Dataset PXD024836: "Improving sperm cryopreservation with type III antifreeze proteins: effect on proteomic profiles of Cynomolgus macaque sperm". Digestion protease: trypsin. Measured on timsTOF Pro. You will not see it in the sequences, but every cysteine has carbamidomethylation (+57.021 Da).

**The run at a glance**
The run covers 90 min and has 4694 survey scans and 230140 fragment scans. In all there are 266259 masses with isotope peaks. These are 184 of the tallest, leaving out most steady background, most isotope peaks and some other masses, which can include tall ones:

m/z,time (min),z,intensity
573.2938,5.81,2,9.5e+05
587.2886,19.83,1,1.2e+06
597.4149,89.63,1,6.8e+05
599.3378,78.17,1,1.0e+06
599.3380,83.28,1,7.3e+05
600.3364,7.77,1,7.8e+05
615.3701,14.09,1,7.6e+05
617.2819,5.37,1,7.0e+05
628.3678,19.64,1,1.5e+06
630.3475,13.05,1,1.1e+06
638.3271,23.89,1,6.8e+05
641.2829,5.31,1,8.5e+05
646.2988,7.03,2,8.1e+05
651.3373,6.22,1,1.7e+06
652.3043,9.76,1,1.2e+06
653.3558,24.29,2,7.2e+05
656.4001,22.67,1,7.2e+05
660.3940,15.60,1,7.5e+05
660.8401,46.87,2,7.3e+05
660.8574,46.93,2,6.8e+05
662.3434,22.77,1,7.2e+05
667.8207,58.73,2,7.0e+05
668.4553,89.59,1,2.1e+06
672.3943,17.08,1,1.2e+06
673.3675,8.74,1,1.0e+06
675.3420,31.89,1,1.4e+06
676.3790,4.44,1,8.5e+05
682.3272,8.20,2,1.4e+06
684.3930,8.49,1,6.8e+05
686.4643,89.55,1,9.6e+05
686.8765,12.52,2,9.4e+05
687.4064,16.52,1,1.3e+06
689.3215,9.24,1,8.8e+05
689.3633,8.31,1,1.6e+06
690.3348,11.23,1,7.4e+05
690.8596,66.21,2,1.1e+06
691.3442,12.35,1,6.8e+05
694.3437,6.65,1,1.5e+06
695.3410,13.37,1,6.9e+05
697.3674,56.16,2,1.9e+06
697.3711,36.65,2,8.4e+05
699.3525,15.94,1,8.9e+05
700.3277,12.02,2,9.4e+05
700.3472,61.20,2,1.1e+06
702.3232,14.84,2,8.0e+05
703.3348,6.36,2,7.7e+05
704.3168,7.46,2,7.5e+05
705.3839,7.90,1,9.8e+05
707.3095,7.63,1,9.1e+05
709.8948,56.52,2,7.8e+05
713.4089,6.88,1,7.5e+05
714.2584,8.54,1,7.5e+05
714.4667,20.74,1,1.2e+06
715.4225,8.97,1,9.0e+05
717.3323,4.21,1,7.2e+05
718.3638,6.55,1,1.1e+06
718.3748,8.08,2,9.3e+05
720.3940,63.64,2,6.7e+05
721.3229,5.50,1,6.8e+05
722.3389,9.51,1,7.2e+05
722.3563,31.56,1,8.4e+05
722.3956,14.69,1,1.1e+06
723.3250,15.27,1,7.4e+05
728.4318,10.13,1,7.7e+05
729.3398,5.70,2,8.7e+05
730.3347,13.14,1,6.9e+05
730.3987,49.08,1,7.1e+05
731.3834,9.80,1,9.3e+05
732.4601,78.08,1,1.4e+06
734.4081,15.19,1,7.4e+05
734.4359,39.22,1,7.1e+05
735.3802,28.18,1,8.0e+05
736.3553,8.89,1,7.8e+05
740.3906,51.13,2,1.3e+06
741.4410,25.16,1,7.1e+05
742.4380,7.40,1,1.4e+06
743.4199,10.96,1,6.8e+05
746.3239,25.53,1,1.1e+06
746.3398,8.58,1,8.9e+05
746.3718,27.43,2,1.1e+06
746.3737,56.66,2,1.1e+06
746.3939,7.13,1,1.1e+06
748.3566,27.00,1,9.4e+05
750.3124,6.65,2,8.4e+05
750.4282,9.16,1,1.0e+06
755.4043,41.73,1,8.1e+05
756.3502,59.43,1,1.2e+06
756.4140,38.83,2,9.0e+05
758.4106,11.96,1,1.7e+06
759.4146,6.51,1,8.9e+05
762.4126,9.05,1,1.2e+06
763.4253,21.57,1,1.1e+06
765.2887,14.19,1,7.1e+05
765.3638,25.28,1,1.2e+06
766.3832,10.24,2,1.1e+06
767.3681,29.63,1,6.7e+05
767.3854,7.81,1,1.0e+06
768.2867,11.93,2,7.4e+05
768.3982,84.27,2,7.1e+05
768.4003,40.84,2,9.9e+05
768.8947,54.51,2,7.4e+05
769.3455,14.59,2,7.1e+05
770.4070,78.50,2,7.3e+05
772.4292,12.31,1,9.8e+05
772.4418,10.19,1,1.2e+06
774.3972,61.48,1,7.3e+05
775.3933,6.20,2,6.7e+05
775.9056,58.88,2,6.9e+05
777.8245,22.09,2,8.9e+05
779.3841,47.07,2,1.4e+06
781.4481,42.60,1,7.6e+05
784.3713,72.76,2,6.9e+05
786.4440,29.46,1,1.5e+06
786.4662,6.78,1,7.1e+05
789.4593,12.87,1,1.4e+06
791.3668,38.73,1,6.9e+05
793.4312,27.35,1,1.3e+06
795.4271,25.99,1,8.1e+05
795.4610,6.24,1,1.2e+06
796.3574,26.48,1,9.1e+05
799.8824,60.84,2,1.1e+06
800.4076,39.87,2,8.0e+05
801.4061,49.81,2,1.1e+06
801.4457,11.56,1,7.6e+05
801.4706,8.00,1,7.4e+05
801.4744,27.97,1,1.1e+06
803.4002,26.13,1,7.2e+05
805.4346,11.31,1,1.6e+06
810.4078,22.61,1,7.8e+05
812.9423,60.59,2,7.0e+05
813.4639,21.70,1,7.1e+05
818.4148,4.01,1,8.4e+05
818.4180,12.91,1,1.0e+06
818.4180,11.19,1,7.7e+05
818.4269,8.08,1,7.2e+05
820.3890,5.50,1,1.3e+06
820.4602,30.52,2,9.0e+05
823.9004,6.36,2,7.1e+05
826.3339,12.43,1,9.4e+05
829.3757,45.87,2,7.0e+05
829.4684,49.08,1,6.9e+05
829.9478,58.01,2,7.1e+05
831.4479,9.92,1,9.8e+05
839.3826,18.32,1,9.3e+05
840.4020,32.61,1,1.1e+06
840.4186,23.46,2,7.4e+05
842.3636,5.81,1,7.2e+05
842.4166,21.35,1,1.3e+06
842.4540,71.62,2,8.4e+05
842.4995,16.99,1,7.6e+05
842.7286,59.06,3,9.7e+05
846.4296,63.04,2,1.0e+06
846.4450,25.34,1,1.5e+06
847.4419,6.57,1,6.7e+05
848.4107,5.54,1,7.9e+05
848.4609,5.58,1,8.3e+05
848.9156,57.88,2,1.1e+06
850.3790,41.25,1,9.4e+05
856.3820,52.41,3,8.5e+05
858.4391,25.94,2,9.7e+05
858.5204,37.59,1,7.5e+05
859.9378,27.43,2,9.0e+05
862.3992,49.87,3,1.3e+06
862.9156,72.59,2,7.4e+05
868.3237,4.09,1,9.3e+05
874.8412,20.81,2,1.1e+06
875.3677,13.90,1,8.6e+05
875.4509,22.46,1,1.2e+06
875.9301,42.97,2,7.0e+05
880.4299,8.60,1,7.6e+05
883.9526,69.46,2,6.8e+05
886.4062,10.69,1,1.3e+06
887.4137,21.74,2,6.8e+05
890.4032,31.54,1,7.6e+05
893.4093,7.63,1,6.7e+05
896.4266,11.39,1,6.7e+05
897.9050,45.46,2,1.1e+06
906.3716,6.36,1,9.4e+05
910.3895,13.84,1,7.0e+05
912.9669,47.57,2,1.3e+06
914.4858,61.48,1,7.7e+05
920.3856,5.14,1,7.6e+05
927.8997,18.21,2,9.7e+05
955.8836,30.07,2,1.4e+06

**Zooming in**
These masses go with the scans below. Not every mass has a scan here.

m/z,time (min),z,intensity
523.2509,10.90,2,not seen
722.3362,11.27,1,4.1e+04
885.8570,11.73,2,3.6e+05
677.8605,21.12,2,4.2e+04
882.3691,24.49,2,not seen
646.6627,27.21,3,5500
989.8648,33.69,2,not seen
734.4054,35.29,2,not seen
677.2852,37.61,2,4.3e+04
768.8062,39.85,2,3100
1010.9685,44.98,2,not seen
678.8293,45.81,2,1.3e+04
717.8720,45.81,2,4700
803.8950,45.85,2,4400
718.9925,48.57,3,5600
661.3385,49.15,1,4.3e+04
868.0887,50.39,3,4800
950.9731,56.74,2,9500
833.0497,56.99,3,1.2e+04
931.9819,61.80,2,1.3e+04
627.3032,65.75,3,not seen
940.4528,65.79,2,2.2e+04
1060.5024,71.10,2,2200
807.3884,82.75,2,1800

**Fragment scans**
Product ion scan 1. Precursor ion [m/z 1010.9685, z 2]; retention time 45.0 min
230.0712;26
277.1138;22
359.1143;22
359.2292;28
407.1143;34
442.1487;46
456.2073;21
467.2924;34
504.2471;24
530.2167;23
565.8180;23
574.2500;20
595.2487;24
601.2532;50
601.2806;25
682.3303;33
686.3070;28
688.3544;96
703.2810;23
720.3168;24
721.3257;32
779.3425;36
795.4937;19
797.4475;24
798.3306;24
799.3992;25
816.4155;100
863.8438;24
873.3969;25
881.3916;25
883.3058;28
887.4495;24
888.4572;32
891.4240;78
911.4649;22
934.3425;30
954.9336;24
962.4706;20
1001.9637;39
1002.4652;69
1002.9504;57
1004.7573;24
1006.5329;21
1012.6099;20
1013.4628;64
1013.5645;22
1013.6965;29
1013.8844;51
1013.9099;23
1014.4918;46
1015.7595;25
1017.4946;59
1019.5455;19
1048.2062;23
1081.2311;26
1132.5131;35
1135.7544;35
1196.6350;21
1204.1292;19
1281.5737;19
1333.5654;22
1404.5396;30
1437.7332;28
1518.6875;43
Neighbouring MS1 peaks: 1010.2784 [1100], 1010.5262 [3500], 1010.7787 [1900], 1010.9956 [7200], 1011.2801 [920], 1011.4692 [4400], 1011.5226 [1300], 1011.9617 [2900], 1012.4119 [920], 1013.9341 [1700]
Annotated peaks: y6 688.3544; y7 +Q 816.4155; y8 +A 887.4495; b4 504.2471; b6 +DT 720.3168; b12 1333.5654; y7-NH3 799.3992; b5-H2O 601.2532; b6-NH3 703.2810; b8-NH3 873.3969; precursor-H2O²⁺ 1001.9637; precursor-NH3²⁺ 1002.4652; int. END 359.1143
Sequence: LFENDTGLDEAQEAEAIR
Est. probability: 90%

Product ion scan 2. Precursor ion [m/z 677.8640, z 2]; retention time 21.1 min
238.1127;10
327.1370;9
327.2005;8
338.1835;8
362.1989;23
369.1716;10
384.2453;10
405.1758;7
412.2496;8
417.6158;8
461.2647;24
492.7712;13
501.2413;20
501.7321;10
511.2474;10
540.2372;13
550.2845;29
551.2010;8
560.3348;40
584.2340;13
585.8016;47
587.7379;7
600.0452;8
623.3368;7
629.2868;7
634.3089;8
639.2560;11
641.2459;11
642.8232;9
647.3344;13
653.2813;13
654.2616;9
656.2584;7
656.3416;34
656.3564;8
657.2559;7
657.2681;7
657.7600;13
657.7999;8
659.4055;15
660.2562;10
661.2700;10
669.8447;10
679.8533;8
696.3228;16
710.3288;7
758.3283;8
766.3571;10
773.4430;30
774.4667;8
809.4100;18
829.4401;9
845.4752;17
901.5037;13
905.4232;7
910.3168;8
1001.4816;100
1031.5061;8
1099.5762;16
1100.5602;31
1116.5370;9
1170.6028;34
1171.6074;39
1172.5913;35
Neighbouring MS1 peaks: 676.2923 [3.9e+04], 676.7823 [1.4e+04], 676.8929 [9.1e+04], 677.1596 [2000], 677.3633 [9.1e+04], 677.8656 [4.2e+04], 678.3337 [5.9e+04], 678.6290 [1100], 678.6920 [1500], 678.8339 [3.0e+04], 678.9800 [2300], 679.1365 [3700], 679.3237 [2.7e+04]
Annotated peaks: y4 362.1989; y5 +V 461.2647; y6 +V 560.3348; y7 +V 659.4055; y8 +N 773.4430; y10 +GA 901.5037; y11²⁺ +T[Dehydrated] 492.7712; y12 +D 1099.5762; y12²⁺ 550.2845; y13 +A 1170.6028; y13²⁺ 585.8016; b6 511.2474; b8 +AN 696.3228; int. NVVV 412.2496; y13 13C 1171.6074
Sequence: AIADT[Dehydrated]GANVVVTGGK
Est. probability: 70%
Other candidates: AIAD[Dehydrated]TGANVVVTGGK (20%)

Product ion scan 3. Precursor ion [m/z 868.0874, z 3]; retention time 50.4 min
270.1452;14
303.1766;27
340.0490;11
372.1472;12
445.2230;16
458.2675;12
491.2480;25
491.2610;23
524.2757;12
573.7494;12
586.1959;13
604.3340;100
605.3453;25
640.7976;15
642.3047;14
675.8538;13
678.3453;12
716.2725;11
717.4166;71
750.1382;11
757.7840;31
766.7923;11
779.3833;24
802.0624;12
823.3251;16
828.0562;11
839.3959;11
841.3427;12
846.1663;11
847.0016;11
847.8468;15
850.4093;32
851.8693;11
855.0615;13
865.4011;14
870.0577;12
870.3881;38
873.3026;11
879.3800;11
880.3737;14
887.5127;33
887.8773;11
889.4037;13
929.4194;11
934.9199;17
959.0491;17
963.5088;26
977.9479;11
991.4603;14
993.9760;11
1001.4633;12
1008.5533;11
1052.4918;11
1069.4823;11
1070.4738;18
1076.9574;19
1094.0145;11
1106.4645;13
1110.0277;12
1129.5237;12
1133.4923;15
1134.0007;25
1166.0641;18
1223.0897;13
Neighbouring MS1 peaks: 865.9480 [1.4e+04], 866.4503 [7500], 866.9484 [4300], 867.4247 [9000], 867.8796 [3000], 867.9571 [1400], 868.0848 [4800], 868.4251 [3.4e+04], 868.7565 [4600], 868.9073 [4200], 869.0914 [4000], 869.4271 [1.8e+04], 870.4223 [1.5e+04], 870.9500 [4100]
Annotated peaks: y3 +GAR 303.1766; y5 +TS 491.2610; y6 +L 604.3340; y7 +L 717.4166; y9 +GI 887.5127; y10²⁺ +C 524.2757; y20²⁺ 1052.4918; y22²⁺ +NL 1166.0641; b10 1008.5533; b18-NH3²⁺ 934.9199; b19-NH3²⁺ 991.4603
Sequence: GTINLSTAHIDTEDSCGILLTSGAR
Est. probability: 90%

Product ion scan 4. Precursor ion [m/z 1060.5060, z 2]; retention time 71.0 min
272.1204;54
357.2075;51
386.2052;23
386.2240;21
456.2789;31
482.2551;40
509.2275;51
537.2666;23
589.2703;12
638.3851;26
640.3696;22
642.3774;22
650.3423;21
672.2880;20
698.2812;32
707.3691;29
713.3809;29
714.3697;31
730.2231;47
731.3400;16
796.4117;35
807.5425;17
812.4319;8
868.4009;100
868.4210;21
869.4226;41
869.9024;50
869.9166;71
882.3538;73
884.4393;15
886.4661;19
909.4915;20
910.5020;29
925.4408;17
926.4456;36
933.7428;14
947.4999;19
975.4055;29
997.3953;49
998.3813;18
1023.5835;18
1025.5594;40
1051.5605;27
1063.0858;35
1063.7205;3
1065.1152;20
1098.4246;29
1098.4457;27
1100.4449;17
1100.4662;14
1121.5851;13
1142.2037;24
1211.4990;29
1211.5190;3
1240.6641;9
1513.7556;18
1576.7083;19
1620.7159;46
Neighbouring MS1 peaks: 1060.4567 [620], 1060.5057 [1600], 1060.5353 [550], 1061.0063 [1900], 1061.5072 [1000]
Annotated peaks: y7 882.3538; y8 +D 997.3953; y9 +T 1098.4457; y10 +L 1211.5190; y16²⁺ 868.4210; b3 +VGD 272.1204; b5 +IP 482.2551; b9 796.4117; b10 +L 909.4915; y15-H2O 1620.7159; b7-H2O 650.3423; b8-H2O 707.3691
Sequence: VGDIPVSGALLTDWSDDTMK
Est. probability: 90%

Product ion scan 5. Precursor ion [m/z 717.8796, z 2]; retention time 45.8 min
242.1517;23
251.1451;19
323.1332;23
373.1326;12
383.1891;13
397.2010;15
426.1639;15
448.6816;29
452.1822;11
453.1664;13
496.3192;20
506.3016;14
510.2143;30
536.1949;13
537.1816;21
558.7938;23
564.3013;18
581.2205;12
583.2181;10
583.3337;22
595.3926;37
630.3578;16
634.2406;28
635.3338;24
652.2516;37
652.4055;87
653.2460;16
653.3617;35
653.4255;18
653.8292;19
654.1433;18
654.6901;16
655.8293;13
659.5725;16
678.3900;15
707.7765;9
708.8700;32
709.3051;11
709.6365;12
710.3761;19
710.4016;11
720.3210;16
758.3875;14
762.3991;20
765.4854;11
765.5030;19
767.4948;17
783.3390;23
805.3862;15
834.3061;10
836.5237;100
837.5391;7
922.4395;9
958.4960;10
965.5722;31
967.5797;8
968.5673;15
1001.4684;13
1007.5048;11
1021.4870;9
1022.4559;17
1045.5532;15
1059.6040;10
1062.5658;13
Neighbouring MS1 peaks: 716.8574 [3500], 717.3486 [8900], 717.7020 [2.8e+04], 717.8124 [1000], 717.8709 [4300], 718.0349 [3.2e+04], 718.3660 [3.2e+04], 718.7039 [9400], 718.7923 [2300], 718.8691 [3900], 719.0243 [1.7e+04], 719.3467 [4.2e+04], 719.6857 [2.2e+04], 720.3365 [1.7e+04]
Annotated peaks: y4 496.3192; y5 +V 595.3926; y6 +G 652.4055; y7 +L 765.5030; y8 +A 836.5237; y9 +E 965.5722; y12²⁺ +PNE 653.3617; b7 783.3390; b3-H2O 323.1332; b4-H2O 452.1822; b4-NH3 453.1664; b5-H2O 581.2205; b6-H2O 652.2516; b6-NH3 653.2460; b10-NH3 1021.4870; precursor-H2O²⁺ 708.8700; int. NEE 373.1326
Sequence: EPNEEALGVVLHK
Est. probability: 99%

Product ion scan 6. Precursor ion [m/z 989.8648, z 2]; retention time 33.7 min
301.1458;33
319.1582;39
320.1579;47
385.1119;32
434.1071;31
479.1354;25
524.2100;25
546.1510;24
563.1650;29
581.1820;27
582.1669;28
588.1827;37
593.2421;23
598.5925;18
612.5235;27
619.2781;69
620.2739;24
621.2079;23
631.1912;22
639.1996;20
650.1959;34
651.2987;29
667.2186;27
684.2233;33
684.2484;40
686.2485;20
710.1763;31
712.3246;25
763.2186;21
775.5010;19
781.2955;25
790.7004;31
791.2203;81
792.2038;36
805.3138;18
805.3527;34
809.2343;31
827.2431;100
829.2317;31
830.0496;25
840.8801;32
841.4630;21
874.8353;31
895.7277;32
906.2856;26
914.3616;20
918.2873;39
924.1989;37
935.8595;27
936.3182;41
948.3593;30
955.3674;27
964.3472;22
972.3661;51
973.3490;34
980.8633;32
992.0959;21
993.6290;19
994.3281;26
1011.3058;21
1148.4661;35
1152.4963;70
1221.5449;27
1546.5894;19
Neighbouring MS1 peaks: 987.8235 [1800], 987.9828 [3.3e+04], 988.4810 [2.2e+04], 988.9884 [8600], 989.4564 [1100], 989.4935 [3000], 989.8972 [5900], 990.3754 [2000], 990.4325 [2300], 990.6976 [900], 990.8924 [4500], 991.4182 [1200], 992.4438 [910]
Annotated peaks: y3 +GDK 319.1582; y5 +WN 619.2781; y6 +W 805.3527; y9 +PSY 1152.4963; b4 479.1354; b6 +TS 667.2186; b7 +C 827.2431; b9 +PS 1011.3058; y3-H2O 301.1458; b7-H2O 809.2343; b8-H2O 906.2856; precursor-H2O²⁺ 980.8633
Sequence: ACCSTSCPSYWWNGDK
Est. probability: 80%

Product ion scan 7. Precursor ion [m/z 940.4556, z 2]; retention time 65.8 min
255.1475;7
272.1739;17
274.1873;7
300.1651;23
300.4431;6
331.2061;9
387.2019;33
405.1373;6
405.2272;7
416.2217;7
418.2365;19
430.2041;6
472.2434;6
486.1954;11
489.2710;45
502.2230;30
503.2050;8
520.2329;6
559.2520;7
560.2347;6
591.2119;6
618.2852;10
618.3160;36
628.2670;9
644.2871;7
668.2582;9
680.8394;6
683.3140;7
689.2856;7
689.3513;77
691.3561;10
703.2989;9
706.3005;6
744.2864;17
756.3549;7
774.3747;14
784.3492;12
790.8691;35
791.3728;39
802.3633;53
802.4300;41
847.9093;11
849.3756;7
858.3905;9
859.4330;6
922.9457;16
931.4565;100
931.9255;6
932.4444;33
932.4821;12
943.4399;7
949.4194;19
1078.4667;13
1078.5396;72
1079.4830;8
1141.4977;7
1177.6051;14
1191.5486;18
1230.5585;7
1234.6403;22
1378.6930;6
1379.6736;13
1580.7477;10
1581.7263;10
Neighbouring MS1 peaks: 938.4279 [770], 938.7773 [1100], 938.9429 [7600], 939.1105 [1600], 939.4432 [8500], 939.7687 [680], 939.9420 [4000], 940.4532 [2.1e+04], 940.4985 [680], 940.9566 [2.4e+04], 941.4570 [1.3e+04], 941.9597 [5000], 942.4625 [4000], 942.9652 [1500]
Annotated peaks: y2 +VR 274.1873; y3 +G 331.2061; y4 +S 418.2365; y5 +A 489.2710; y6 +E 618.3160; y7 +A 689.3513; y8 +I 802.4300; y10 +FE 1078.5396; y11 +V 1177.6051; y12 +G 1234.6403; y14 +GS 1378.6930; y16 +SD 1580.7477; y16²⁺ 790.8691; b2 +WL 300.1651; b3 +S 387.2019; b4 +D 502.2230; b5 +G 559.2520; b7 +SG 703.2989; b8 +V 802.3633; b9 +F 949.4194; b10 +E 1078.4667; b11 +I 1191.5486; y5-NH3 472.2434; y14-H2O²⁺ 680.8394; b6-H2O 628.2670; b8-H2O 784.3492; a2 272.1739; a8 774.3747; precursor-H2O²⁺ 931.4565; precursor-NH3²⁺ 931.9255; y16²⁺ 13C 791.3728
Sequence: WLSDGSGVFEIAEASGVR
Est. probability: 99%

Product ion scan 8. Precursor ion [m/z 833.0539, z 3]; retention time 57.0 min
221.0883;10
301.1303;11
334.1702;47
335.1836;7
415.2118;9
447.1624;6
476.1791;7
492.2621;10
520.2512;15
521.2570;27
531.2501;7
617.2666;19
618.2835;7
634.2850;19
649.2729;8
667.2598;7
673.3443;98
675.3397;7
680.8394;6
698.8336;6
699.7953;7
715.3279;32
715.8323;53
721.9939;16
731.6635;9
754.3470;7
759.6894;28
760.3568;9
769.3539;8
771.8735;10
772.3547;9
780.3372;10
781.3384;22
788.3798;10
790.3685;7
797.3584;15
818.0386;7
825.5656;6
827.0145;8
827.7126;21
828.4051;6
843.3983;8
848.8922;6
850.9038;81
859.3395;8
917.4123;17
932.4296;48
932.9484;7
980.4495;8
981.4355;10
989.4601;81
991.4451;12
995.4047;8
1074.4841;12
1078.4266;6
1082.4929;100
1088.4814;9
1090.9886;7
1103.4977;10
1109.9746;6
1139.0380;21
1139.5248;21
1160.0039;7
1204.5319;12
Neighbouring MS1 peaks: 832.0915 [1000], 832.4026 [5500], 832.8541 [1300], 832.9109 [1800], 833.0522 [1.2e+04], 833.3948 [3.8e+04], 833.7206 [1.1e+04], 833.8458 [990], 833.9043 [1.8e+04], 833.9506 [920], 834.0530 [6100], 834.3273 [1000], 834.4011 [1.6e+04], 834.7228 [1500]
Annotated peaks: y6 673.3443; y7 +D 788.3798; y8 +E 917.4123; y9 +W 1103.4977; y10 +T 1204.5319; y12²⁺ +PQ 715.3279; y13²⁺ +L 771.8735; y15²⁺ +GT 850.9038; y16²⁺ +Y 932.4296; y17²⁺ +N 989.4601; y18²⁺ +W 1082.4929; y18³⁺ 721.9939; y19²⁺ +I 1139.0380; y19³⁺ 759.6894; b2 +GY 221.0883; b3 +I 334.1702; b4 +W 520.2512; b5 +N 634.2850; b6 +Y 797.3584; y17-H2O²⁺ 980.4495; b5-NH3 617.2666; b6-NH3 780.3372; y12²⁺ 13C 715.8323
Sequence: GYIWNYGTLPQTWEDPGEKDK
Est. probability: 99%

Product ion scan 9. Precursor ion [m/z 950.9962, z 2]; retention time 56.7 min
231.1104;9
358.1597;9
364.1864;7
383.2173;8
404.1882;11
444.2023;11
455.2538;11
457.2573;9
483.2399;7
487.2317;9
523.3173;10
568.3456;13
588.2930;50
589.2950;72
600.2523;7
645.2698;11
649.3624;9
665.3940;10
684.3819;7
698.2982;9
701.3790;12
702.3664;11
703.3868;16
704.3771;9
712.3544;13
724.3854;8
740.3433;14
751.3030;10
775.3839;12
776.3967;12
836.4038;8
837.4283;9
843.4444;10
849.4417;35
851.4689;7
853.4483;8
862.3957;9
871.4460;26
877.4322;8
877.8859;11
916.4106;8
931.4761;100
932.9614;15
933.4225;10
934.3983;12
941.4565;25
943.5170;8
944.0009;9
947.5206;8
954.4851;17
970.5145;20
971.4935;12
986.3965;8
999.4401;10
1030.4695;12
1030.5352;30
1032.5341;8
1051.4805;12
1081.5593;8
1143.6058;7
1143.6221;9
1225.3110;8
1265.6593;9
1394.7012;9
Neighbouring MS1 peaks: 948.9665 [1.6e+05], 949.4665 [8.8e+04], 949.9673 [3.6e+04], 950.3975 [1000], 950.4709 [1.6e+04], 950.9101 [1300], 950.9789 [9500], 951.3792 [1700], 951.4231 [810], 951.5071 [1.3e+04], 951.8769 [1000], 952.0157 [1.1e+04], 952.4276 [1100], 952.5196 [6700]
Annotated peaks: y7 775.3839; y9 +GV 931.4761; y10 +V 1030.5352; y11 +L 1143.6221; y17²⁺ 837.4283; b4 444.2023; b7 +GGS 645.2698; b9 +LL 871.4460; b10 +V 970.5145; b8-H2O 740.3433; a9 843.4444
Sequence: LNSEGGSLLVGVEDSGLVR
Est. probability: 90%

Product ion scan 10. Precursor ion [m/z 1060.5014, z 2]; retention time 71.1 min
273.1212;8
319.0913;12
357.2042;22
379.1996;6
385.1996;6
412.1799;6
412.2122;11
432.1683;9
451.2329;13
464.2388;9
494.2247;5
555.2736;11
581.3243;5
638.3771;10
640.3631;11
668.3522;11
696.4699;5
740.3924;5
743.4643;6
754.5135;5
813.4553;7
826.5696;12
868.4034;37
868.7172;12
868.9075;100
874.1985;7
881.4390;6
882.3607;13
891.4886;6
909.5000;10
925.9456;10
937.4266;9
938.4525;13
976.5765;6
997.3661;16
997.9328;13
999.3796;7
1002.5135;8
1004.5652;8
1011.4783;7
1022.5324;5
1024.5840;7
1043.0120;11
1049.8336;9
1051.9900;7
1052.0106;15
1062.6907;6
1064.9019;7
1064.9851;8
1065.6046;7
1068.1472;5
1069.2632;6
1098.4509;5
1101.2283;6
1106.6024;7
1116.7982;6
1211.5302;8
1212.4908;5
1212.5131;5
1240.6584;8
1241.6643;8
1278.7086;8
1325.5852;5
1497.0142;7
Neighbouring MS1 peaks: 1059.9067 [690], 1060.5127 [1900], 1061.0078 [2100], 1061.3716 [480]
The same precursor as scan 4 and at about the same time. Recurring here: scan 4's b10, y7, y9, y10 and y16²⁺.
Annotated peaks: y3 +TMK 379.1996; y4 +D 494.2247; y7 +WSD 882.3607; y9 +TD 1098.4509; y10 +L 1211.5302; y16²⁺ 868.4034; b4 385.1996; b6 +PV 581.3243; b7 +S 668.3522; b10 +GAL 909.5000; b10-H2O 891.4886; b11-H2O 1004.5652; a7 640.3631; precursor-NH3²⁺ 1052.0106
Sequence: VGDIPVSGALLTDWSDDTMK
Est. probability: 90%

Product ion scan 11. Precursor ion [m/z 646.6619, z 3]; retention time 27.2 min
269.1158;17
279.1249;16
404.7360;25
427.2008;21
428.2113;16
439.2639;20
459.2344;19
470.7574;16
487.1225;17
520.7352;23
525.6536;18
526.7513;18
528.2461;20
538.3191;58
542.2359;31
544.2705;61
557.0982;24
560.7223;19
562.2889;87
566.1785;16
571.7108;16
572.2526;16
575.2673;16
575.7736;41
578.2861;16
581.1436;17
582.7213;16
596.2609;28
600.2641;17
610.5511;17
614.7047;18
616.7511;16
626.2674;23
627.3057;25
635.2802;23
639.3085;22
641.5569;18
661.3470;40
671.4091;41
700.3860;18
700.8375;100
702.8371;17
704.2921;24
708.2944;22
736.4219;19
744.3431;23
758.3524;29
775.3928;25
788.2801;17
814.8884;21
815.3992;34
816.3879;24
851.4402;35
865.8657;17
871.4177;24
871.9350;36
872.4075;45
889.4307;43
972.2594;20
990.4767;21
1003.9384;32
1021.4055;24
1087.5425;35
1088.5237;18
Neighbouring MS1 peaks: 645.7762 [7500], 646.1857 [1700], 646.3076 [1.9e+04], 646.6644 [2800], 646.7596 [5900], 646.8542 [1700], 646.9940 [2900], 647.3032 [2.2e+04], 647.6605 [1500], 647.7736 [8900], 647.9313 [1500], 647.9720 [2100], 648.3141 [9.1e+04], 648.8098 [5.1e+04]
Annotated peaks: y5 562.2889; y6 +V 661.3470; y7 +N 775.3928; y8 +N 889.4307; y9 +T 990.4767; y10 +P 1087.5425; y10²⁺ 544.2705; y13²⁺ +PTD 700.8375; y14²⁺ +D 758.3524; y15²⁺ +L 814.8884; y16²⁺ +I 871.4177; b5 538.3191; b7 +PT 736.4219; b8 +D 851.4402; y8-NH3 872.4075; int. PTDPTN 626.2674
Sequence: PVILDPTDPTNNVSGDKR
Est. probability: 90%

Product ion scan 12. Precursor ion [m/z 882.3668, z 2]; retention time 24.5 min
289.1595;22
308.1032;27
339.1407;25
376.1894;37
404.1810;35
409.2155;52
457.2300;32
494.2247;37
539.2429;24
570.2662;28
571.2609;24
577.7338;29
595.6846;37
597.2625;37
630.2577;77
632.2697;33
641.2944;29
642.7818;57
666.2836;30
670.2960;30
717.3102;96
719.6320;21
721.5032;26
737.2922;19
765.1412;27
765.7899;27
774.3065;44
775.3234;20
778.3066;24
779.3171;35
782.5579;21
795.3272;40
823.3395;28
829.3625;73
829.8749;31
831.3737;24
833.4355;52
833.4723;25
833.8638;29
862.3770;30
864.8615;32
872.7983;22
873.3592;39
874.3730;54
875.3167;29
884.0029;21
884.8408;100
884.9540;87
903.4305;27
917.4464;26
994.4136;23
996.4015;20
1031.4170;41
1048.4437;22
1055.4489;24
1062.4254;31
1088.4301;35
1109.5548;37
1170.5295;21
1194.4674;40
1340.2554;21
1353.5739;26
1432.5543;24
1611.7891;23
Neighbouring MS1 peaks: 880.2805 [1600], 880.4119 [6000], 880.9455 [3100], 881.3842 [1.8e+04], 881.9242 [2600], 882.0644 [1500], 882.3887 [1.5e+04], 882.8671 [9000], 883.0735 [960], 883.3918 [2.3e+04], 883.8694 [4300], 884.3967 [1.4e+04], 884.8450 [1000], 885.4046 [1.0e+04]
Annotated peaks: y2 +NR 289.1595; y3 +D 404.1810; y6 +SPE 717.3102; y8 +NY 994.4136; y11²⁺ +HAE 666.2836; b5 570.2662; b6 +A 641.2944; b14²⁺ 795.3272; y7-H2O 862.3770; y14-NH3²⁺ 823.3395; precursor-H2O²⁺ 873.3592
Sequence: TPAYHAENYSPEDNR
Est. probability: 90%

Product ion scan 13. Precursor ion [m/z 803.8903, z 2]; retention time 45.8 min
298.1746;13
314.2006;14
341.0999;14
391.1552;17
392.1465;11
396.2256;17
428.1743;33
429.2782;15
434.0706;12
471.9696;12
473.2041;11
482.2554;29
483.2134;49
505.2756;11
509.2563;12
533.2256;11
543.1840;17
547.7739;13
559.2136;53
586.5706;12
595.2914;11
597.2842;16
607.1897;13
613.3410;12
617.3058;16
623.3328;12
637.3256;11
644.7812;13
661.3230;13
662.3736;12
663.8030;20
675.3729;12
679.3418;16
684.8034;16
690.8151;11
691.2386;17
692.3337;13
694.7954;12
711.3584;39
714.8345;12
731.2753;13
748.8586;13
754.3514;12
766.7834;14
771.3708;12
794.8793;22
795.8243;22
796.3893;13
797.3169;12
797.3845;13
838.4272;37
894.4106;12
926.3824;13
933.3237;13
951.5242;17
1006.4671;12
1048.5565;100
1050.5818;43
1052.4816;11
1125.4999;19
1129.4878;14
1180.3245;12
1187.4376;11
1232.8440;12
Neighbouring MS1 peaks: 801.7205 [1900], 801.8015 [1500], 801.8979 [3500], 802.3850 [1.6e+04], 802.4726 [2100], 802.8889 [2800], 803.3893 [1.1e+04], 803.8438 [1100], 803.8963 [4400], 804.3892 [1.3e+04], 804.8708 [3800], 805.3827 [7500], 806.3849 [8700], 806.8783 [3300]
Annotated peaks: y4 482.2554; y5 +D 597.2842; y7 +QL 838.4272; y9 +PI 1048.5565; b4 428.1743; b5 +M 559.2136; b10 1125.4999; precursor-H2O²⁺ 794.8793
Sequence: PSENMPIQLDSTFK
Est. probability: 85%

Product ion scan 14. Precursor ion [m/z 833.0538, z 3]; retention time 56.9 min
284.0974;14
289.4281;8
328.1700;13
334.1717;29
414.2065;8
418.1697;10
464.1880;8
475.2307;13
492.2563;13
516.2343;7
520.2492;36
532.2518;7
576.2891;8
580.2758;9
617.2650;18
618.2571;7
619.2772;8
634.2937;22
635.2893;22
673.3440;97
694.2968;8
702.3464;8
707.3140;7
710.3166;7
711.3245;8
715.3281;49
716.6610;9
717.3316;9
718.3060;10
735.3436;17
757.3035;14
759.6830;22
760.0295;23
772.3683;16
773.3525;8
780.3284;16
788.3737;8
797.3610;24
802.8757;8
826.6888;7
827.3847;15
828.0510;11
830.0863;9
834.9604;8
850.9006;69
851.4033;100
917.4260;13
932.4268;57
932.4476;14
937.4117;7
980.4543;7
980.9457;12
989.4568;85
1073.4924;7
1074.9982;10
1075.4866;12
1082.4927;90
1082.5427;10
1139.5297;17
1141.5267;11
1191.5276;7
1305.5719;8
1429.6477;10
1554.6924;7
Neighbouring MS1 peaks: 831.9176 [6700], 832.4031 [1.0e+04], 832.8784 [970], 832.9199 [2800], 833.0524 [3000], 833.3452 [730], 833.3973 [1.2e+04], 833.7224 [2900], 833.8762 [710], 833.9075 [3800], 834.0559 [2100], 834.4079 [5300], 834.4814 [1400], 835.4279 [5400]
Same precursor as scan 8 and at about the same time. Shared peaks include scan 8's y6, y7, y8, y12²⁺, y15²⁺, y16²⁺, y17²⁺ and y18²⁺.
Annotated peaks: y5 576.2891; y6 +P 673.3440; y7 +D 788.3737; y8 +E 917.4260; y12 1429.6477; y12²⁺ 715.3281; y15²⁺ +GTL 850.9006; y16²⁺ +Y 932.4476; y17²⁺ +N 989.4568; y18²⁺ +W 1082.4927; b3 +GYI 334.1717; b4 +W 520.2492; b5 +N 634.2937; b6 +Y 797.3610; y6-H2O²⁺ 328.1700; y17-H2O²⁺ 980.4543; y17-NH3²⁺ 980.9457; y18-H2O²⁺ 1073.4924; b5-NH3 617.2650; b6-NH3 780.3284; b8-H2O 937.4117; a4 492.2563; precursor-NH3³⁺ 827.3847; int. WNY 464.1880; y15²⁺ 13C 851.4033
Sequence: GYIWNYGTLPQTWEDPGEKDK
Est. probability: 90%

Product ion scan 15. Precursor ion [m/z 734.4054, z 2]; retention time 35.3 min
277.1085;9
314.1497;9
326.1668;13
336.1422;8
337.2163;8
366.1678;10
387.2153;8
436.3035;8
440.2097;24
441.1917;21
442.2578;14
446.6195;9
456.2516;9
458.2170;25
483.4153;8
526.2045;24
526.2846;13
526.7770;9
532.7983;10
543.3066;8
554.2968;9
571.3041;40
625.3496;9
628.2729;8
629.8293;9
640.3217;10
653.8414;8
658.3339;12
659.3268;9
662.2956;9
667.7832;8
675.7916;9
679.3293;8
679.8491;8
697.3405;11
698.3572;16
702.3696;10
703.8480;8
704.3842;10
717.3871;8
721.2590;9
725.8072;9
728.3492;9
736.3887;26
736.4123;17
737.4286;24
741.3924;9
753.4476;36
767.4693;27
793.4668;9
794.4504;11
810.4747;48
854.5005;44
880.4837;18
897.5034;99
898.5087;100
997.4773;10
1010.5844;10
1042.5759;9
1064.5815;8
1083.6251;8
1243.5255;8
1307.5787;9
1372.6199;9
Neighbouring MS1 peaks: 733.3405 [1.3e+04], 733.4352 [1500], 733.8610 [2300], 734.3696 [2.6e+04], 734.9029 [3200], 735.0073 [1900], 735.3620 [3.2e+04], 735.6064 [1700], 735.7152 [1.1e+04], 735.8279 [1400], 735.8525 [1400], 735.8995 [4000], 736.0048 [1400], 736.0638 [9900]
Annotated peaks: y7 753.4476; y8 +G 810.4747; y9 +S 897.5034; y10 +I 1010.5844; b4 458.2170; b5 +I 571.3041; b6 +S 658.3339; y7-NH3 736.4123; y9-NH3 880.4837; y11-NH3²⁺ 554.2968; b3-H2O 326.1668; b4-H2O 440.2097; b4-NH3 441.1917; b6-H2O 640.3217; b7-H2O 697.3405; a5 543.3066; int. TLNI 442.2578; y9 13C 898.5087
Sequence: ETLNISGPPLK[Carbamyl]AGK
Est. probability: 35%
Other candidates: ETLNISGPPLKAGK[Carbamyl] (5%)

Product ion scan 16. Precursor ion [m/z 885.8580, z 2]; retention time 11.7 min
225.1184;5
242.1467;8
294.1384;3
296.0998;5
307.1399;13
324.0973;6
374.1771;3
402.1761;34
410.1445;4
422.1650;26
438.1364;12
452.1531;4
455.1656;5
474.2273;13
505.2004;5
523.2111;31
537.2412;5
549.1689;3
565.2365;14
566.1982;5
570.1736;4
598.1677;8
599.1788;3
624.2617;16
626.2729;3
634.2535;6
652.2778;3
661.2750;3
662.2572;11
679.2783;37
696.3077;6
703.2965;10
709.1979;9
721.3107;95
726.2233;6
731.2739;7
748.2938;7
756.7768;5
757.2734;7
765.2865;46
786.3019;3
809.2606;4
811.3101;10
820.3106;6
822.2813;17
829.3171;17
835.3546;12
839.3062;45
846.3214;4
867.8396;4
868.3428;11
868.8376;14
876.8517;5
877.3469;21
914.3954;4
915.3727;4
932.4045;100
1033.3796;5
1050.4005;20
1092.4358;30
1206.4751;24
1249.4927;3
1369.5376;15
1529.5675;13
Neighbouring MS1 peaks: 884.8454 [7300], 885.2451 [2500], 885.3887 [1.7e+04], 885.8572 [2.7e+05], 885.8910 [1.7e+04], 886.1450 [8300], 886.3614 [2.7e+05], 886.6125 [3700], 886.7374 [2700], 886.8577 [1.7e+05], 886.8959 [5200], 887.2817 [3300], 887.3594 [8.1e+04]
Annotated peaks: y2 +CK 307.1399; y3 +D 422.1650; y4 +T 523.2111; y5 +T 624.2617; y6 +P 721.3107; y7 +N 835.3546; y8 +P 932.4045; y9 +C 1092.4358; y10 +N 1206.4751; y11 +Y 1369.5376; y12 +C 1529.5675; y12²⁺ 765.2865; y13²⁺ +Q 829.3171; b2 +LQ 242.1467; b3 +C 402.1761; b4 +Y 565.2365; b5 +N 679.2783; b6 +C 839.3062; b8 +PN 1050.4005; y4-H2O 505.2004; y6-H2O 703.2965; y8-H2O 914.3954; y8-NH3 915.3727; y12-NH3²⁺ 756.7768; y13-H2O²⁺ 820.3106; b2-NH3 225.1184; b5-H2O 661.2750; b5-NH3 662.2572; b6-NH3 822.2813; b8-NH3 1033.3796; a3 374.1771; a4 537.2412; a6 811.3101; precursor-H2O²⁺ 876.8517; precursor-NH3²⁺ 877.3469; int. CY 324.0973; int. CYN 438.1364; int. QCY 452.1531; int. QCYN 566.1982; int. CYNC 598.1677; int. PNPTTD 626.2729; y12-NH3²⁺ 13C 757.2734
Sequence: LQCYNCPNPTTDCK
Est. probability: 99%

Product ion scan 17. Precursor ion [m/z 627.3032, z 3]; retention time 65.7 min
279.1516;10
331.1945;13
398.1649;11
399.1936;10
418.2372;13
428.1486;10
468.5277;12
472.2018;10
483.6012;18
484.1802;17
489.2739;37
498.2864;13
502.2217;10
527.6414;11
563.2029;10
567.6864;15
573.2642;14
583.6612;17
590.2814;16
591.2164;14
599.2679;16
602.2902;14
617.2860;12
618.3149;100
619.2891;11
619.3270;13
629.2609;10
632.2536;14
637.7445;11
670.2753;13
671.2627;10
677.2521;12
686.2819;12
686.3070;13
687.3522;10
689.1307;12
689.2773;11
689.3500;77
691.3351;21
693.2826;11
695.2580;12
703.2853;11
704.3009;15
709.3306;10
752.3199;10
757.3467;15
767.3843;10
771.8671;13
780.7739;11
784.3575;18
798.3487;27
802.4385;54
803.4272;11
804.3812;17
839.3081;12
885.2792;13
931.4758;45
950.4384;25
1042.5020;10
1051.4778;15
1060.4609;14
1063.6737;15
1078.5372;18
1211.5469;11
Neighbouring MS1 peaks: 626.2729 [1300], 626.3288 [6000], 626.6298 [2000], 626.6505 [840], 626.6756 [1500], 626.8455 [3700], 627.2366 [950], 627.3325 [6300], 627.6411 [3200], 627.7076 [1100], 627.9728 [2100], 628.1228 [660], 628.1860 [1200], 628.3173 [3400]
The same neutral mass as scan 7, in a different charge state and at about the same time. The peaks in common include that scan's b4, y4, y5, y6, y7, y8 and y10.
Annotated peaks: y4 418.2372; y5 +A 489.2739; y6 +E 618.3149; y7 +A 689.3500; y8 +I 802.4385; y9 +E 931.4758; y10 +F 1078.5372; b4 502.2217; b8-H2O 784.3575; b10-H2O 1060.4609
Sequence: WLSDGSGVFEIAEASGVR
Est. probability: 90%

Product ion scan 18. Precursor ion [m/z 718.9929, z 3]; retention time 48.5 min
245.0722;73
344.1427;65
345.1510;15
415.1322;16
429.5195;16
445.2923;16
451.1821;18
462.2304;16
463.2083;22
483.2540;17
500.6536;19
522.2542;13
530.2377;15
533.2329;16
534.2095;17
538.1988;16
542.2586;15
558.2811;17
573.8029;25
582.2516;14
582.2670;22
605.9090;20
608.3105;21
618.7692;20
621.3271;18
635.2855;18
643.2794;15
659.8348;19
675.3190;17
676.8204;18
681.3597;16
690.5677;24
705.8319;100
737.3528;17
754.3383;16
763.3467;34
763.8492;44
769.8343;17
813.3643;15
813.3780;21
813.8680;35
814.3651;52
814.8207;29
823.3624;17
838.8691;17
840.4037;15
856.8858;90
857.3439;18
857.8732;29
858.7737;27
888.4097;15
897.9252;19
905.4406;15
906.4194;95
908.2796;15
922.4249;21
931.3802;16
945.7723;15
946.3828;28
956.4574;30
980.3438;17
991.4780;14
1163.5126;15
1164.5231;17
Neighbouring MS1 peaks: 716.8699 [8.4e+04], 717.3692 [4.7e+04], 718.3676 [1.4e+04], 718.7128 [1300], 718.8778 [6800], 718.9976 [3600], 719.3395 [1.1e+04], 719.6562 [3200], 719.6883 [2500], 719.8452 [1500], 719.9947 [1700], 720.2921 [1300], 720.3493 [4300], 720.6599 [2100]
Annotated peaks: y9 991.4780; y11 +GD 1163.5126; y11²⁺ 582.2670; y15²⁺ 813.3780; y16²⁺ +S 856.8858; y17²⁺ +V 906.4194; b2 +DE 245.0722; b3 +V 344.1427; b5 +VS 530.2377; b11 1164.5231; y4-H2O 462.2304; y4-NH3 463.2083; y14-NH3²⁺ 754.3383; y17-NH3²⁺ 897.9252; int. STDF 451.1821
Sequence: DEVVSTDFVGDSHSSIFDAK
Est. probability: 85%

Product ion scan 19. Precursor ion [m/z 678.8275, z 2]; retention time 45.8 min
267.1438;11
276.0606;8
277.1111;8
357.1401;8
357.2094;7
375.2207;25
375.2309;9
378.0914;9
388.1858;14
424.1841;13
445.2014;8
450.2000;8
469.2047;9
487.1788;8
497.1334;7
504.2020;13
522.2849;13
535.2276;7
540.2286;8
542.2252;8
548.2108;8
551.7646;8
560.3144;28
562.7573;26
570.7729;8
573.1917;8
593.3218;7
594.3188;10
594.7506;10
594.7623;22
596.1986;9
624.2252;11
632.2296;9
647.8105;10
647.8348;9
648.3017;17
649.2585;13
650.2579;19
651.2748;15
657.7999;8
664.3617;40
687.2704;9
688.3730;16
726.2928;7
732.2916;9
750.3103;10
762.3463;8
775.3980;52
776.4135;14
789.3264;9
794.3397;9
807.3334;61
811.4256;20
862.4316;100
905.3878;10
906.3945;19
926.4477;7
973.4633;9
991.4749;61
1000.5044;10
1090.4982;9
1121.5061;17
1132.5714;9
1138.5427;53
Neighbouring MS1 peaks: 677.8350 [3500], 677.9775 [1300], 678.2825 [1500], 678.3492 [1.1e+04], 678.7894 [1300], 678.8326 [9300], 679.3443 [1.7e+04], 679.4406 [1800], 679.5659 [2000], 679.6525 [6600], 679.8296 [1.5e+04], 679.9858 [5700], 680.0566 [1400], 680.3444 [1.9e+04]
Annotated peaks: y4 560.3144; y5 +Q 688.3730; y6 +S 775.3980; y7 +S 862.4316; y8 +E 991.4749; y9 +F 1138.5427; y3-NH3 357.2094; y8-H2O 973.4633; y9-NH3 1121.5061; b6-H2O 651.2748; int. FFE 424.1841
Sequence: AFFESSQWNIK
Est. probability: 99%
Likely also present: AVM[Oxidation]DDFAAFVEK (2+, m/z 679.81): y3 375.2207; y4 522.2849; y5 593.3218; y6 664.3617; y7 811.4256; y8 926.4477

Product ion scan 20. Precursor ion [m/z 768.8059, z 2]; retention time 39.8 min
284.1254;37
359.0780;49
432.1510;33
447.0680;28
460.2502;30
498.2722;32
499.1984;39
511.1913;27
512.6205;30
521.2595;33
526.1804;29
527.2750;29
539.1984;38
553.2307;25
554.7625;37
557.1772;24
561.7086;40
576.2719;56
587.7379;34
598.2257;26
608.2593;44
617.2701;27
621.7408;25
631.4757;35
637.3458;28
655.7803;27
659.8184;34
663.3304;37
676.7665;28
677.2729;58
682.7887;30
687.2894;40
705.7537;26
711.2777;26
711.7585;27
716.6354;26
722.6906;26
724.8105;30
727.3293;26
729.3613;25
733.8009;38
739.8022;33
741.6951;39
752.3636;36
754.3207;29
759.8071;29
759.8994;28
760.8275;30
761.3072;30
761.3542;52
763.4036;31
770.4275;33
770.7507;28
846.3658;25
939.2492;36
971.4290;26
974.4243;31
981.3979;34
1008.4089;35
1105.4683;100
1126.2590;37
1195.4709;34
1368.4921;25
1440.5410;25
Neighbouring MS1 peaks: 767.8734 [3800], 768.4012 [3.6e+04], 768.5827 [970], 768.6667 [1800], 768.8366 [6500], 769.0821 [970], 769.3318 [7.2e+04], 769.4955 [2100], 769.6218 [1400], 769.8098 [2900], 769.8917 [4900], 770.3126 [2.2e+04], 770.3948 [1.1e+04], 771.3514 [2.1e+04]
Annotated peaks: y4 460.2502; y6 +WD 761.3542; y8 +SC 1008.4089; y9 +P 1105.4683; y9²⁺ 553.2307; y11²⁺ +CS 676.7665; b4 432.1510; y10-H2O²⁺ 587.7379; y12-H2O²⁺ 711.2777; y12-NH3²⁺ 711.7585; b5-H2O 511.1913; b6-H2O 598.2257; precursor-H2O²⁺ 759.8071
Sequence: PSCSPSCWDLDGR
Est. probability: 80%

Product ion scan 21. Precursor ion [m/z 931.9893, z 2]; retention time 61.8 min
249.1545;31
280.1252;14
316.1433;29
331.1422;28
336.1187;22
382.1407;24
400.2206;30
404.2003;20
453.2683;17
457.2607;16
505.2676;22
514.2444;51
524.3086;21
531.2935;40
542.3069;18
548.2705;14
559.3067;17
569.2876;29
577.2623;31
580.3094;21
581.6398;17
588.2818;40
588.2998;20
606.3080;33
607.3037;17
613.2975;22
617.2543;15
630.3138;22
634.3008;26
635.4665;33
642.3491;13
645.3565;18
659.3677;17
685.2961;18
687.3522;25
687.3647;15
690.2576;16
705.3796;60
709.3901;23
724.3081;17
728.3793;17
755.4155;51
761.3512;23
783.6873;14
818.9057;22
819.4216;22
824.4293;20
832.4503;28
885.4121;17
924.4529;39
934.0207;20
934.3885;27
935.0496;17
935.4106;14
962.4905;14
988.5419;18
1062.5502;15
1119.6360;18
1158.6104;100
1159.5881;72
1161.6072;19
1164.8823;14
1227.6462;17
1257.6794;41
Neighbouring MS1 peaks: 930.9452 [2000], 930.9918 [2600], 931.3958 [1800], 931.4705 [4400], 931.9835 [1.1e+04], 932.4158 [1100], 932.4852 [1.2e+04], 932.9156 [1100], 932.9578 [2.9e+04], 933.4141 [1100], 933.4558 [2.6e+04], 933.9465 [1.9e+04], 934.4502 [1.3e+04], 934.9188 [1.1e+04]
Annotated peaks: y3 +PCK 404.2003; y7 962.4905; y8²⁺ +V 531.2935; y9 +P 1158.6104; y10 +V 1257.6794; y13²⁺ +YDT 818.9057; b4 505.2676; b5 +T 606.3080; b6 +V 705.3796; y12-H2O²⁺ 728.3793; b5-H2O 588.2998; b6-H2O 687.3647; int. PVMW 514.2444; int. MWLK 559.3067
Sequence: ILYDTVPVMWLKPCK
Est. probability: 99%

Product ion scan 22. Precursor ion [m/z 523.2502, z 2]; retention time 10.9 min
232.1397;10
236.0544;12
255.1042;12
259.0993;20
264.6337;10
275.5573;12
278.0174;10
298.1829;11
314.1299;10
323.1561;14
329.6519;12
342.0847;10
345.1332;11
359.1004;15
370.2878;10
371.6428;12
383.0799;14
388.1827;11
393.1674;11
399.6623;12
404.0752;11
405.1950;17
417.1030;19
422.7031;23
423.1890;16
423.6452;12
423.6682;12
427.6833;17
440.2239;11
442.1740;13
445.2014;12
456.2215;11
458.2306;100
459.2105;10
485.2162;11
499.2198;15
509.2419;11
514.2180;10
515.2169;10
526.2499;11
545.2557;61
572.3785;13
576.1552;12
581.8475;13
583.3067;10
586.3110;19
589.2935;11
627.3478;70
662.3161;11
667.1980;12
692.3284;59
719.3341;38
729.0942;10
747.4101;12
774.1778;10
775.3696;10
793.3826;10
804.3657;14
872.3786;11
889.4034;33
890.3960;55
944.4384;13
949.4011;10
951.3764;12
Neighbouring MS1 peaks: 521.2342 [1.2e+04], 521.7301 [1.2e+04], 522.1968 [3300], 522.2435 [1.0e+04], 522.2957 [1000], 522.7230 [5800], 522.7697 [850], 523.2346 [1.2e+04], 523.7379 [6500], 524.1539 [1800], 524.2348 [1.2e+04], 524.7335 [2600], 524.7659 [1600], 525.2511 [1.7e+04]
Annotated peaks: y2 +GR 232.1397; y4 +PE 458.2306; y5 +S 545.2557; y6 +F 692.3284; y7 +T[Dehydrated] 775.3696; y7²⁺ 388.1827; y8 +N 889.4034; y8²⁺ 445.2014; y4-H2O 440.2239; y8-NH3 872.3786; int. SPE 314.1299
Sequence: GVNT[Dehydrated]FSPEGR
Est. probability: 85%

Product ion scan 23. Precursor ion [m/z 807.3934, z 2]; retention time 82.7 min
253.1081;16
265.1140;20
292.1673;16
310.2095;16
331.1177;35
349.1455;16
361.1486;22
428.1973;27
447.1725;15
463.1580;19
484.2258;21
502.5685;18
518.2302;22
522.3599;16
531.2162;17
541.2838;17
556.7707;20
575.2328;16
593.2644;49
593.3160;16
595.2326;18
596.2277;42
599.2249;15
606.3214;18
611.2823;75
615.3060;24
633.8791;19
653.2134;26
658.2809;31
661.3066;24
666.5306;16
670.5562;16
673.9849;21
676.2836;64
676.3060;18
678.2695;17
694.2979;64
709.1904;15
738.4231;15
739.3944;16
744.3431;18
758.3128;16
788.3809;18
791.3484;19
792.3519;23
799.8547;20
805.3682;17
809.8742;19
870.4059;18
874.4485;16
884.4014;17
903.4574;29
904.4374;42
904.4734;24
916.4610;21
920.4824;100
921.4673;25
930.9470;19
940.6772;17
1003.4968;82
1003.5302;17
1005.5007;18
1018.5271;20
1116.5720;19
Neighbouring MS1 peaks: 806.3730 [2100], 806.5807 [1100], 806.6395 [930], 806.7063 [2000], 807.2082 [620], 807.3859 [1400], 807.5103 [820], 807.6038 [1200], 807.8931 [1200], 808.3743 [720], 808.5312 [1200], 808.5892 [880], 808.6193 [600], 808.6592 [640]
Annotated peaks: y5 611.2823; y8 +PLV 920.4824; b2 +TY 265.1140; b5 +NTD 595.2326; b6 +V 694.2979; b7 +P 791.3484; b8 +L 904.4374; b9 +V 1003.4968; b10 +L 1116.5720; y3-H2O 349.1455; y5-H2O 593.2644; y8-NH3 903.4574; b3-H2O 361.1486; b6-H2O 676.2836; int. VPL 310.2095
Sequence: TYNTDVPLVLMNSF
Est. probability: 99%

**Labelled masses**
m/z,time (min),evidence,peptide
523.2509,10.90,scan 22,GVNT[Dehydrated]FSPEGR
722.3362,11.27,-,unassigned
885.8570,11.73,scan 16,LQCYNCPNPTTDCK
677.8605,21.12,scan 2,AIADT[Dehydrated]GANVVVTGGK (site uncertain)
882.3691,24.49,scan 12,TPAYHAENYSPEDNR
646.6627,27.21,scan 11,PVILDPTDPTNNVSGDKR
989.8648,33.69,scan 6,ACCSTSCPSYWWNGDK (uncertain)
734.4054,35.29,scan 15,ETLNISGPPLK[Carbamyl]AGK (only a guess)
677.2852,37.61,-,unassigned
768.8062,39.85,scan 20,PSCSPSCWDLDGR (uncertain)
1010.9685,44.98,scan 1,LFENDTGLDEAQEAEAIR
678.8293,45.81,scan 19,AFFESSQWNIK
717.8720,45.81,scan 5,EPNEEALGVVLHK
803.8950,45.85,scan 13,PSENMPIQLDSTFK
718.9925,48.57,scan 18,DEVVSTDFVGDSHSSIFDAK
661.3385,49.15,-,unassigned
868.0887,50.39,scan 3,GTINLSTAHIDTEDSCGILLTSGAR
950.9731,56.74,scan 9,LNSEGGSLLVGVEDSGLVR
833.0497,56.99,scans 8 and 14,GYIWNYGTLPQTWEDPGEKDK
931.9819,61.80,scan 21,ILYDTVPVMWLKPCK
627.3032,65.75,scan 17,WLSDGSGVFEIAEASGVR
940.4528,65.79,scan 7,WLSDGSGVFEIAEASGVR
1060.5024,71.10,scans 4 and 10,VGDIPVSGALLTDWSDDTMK
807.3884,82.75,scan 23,TYNTDVPLVLMNSF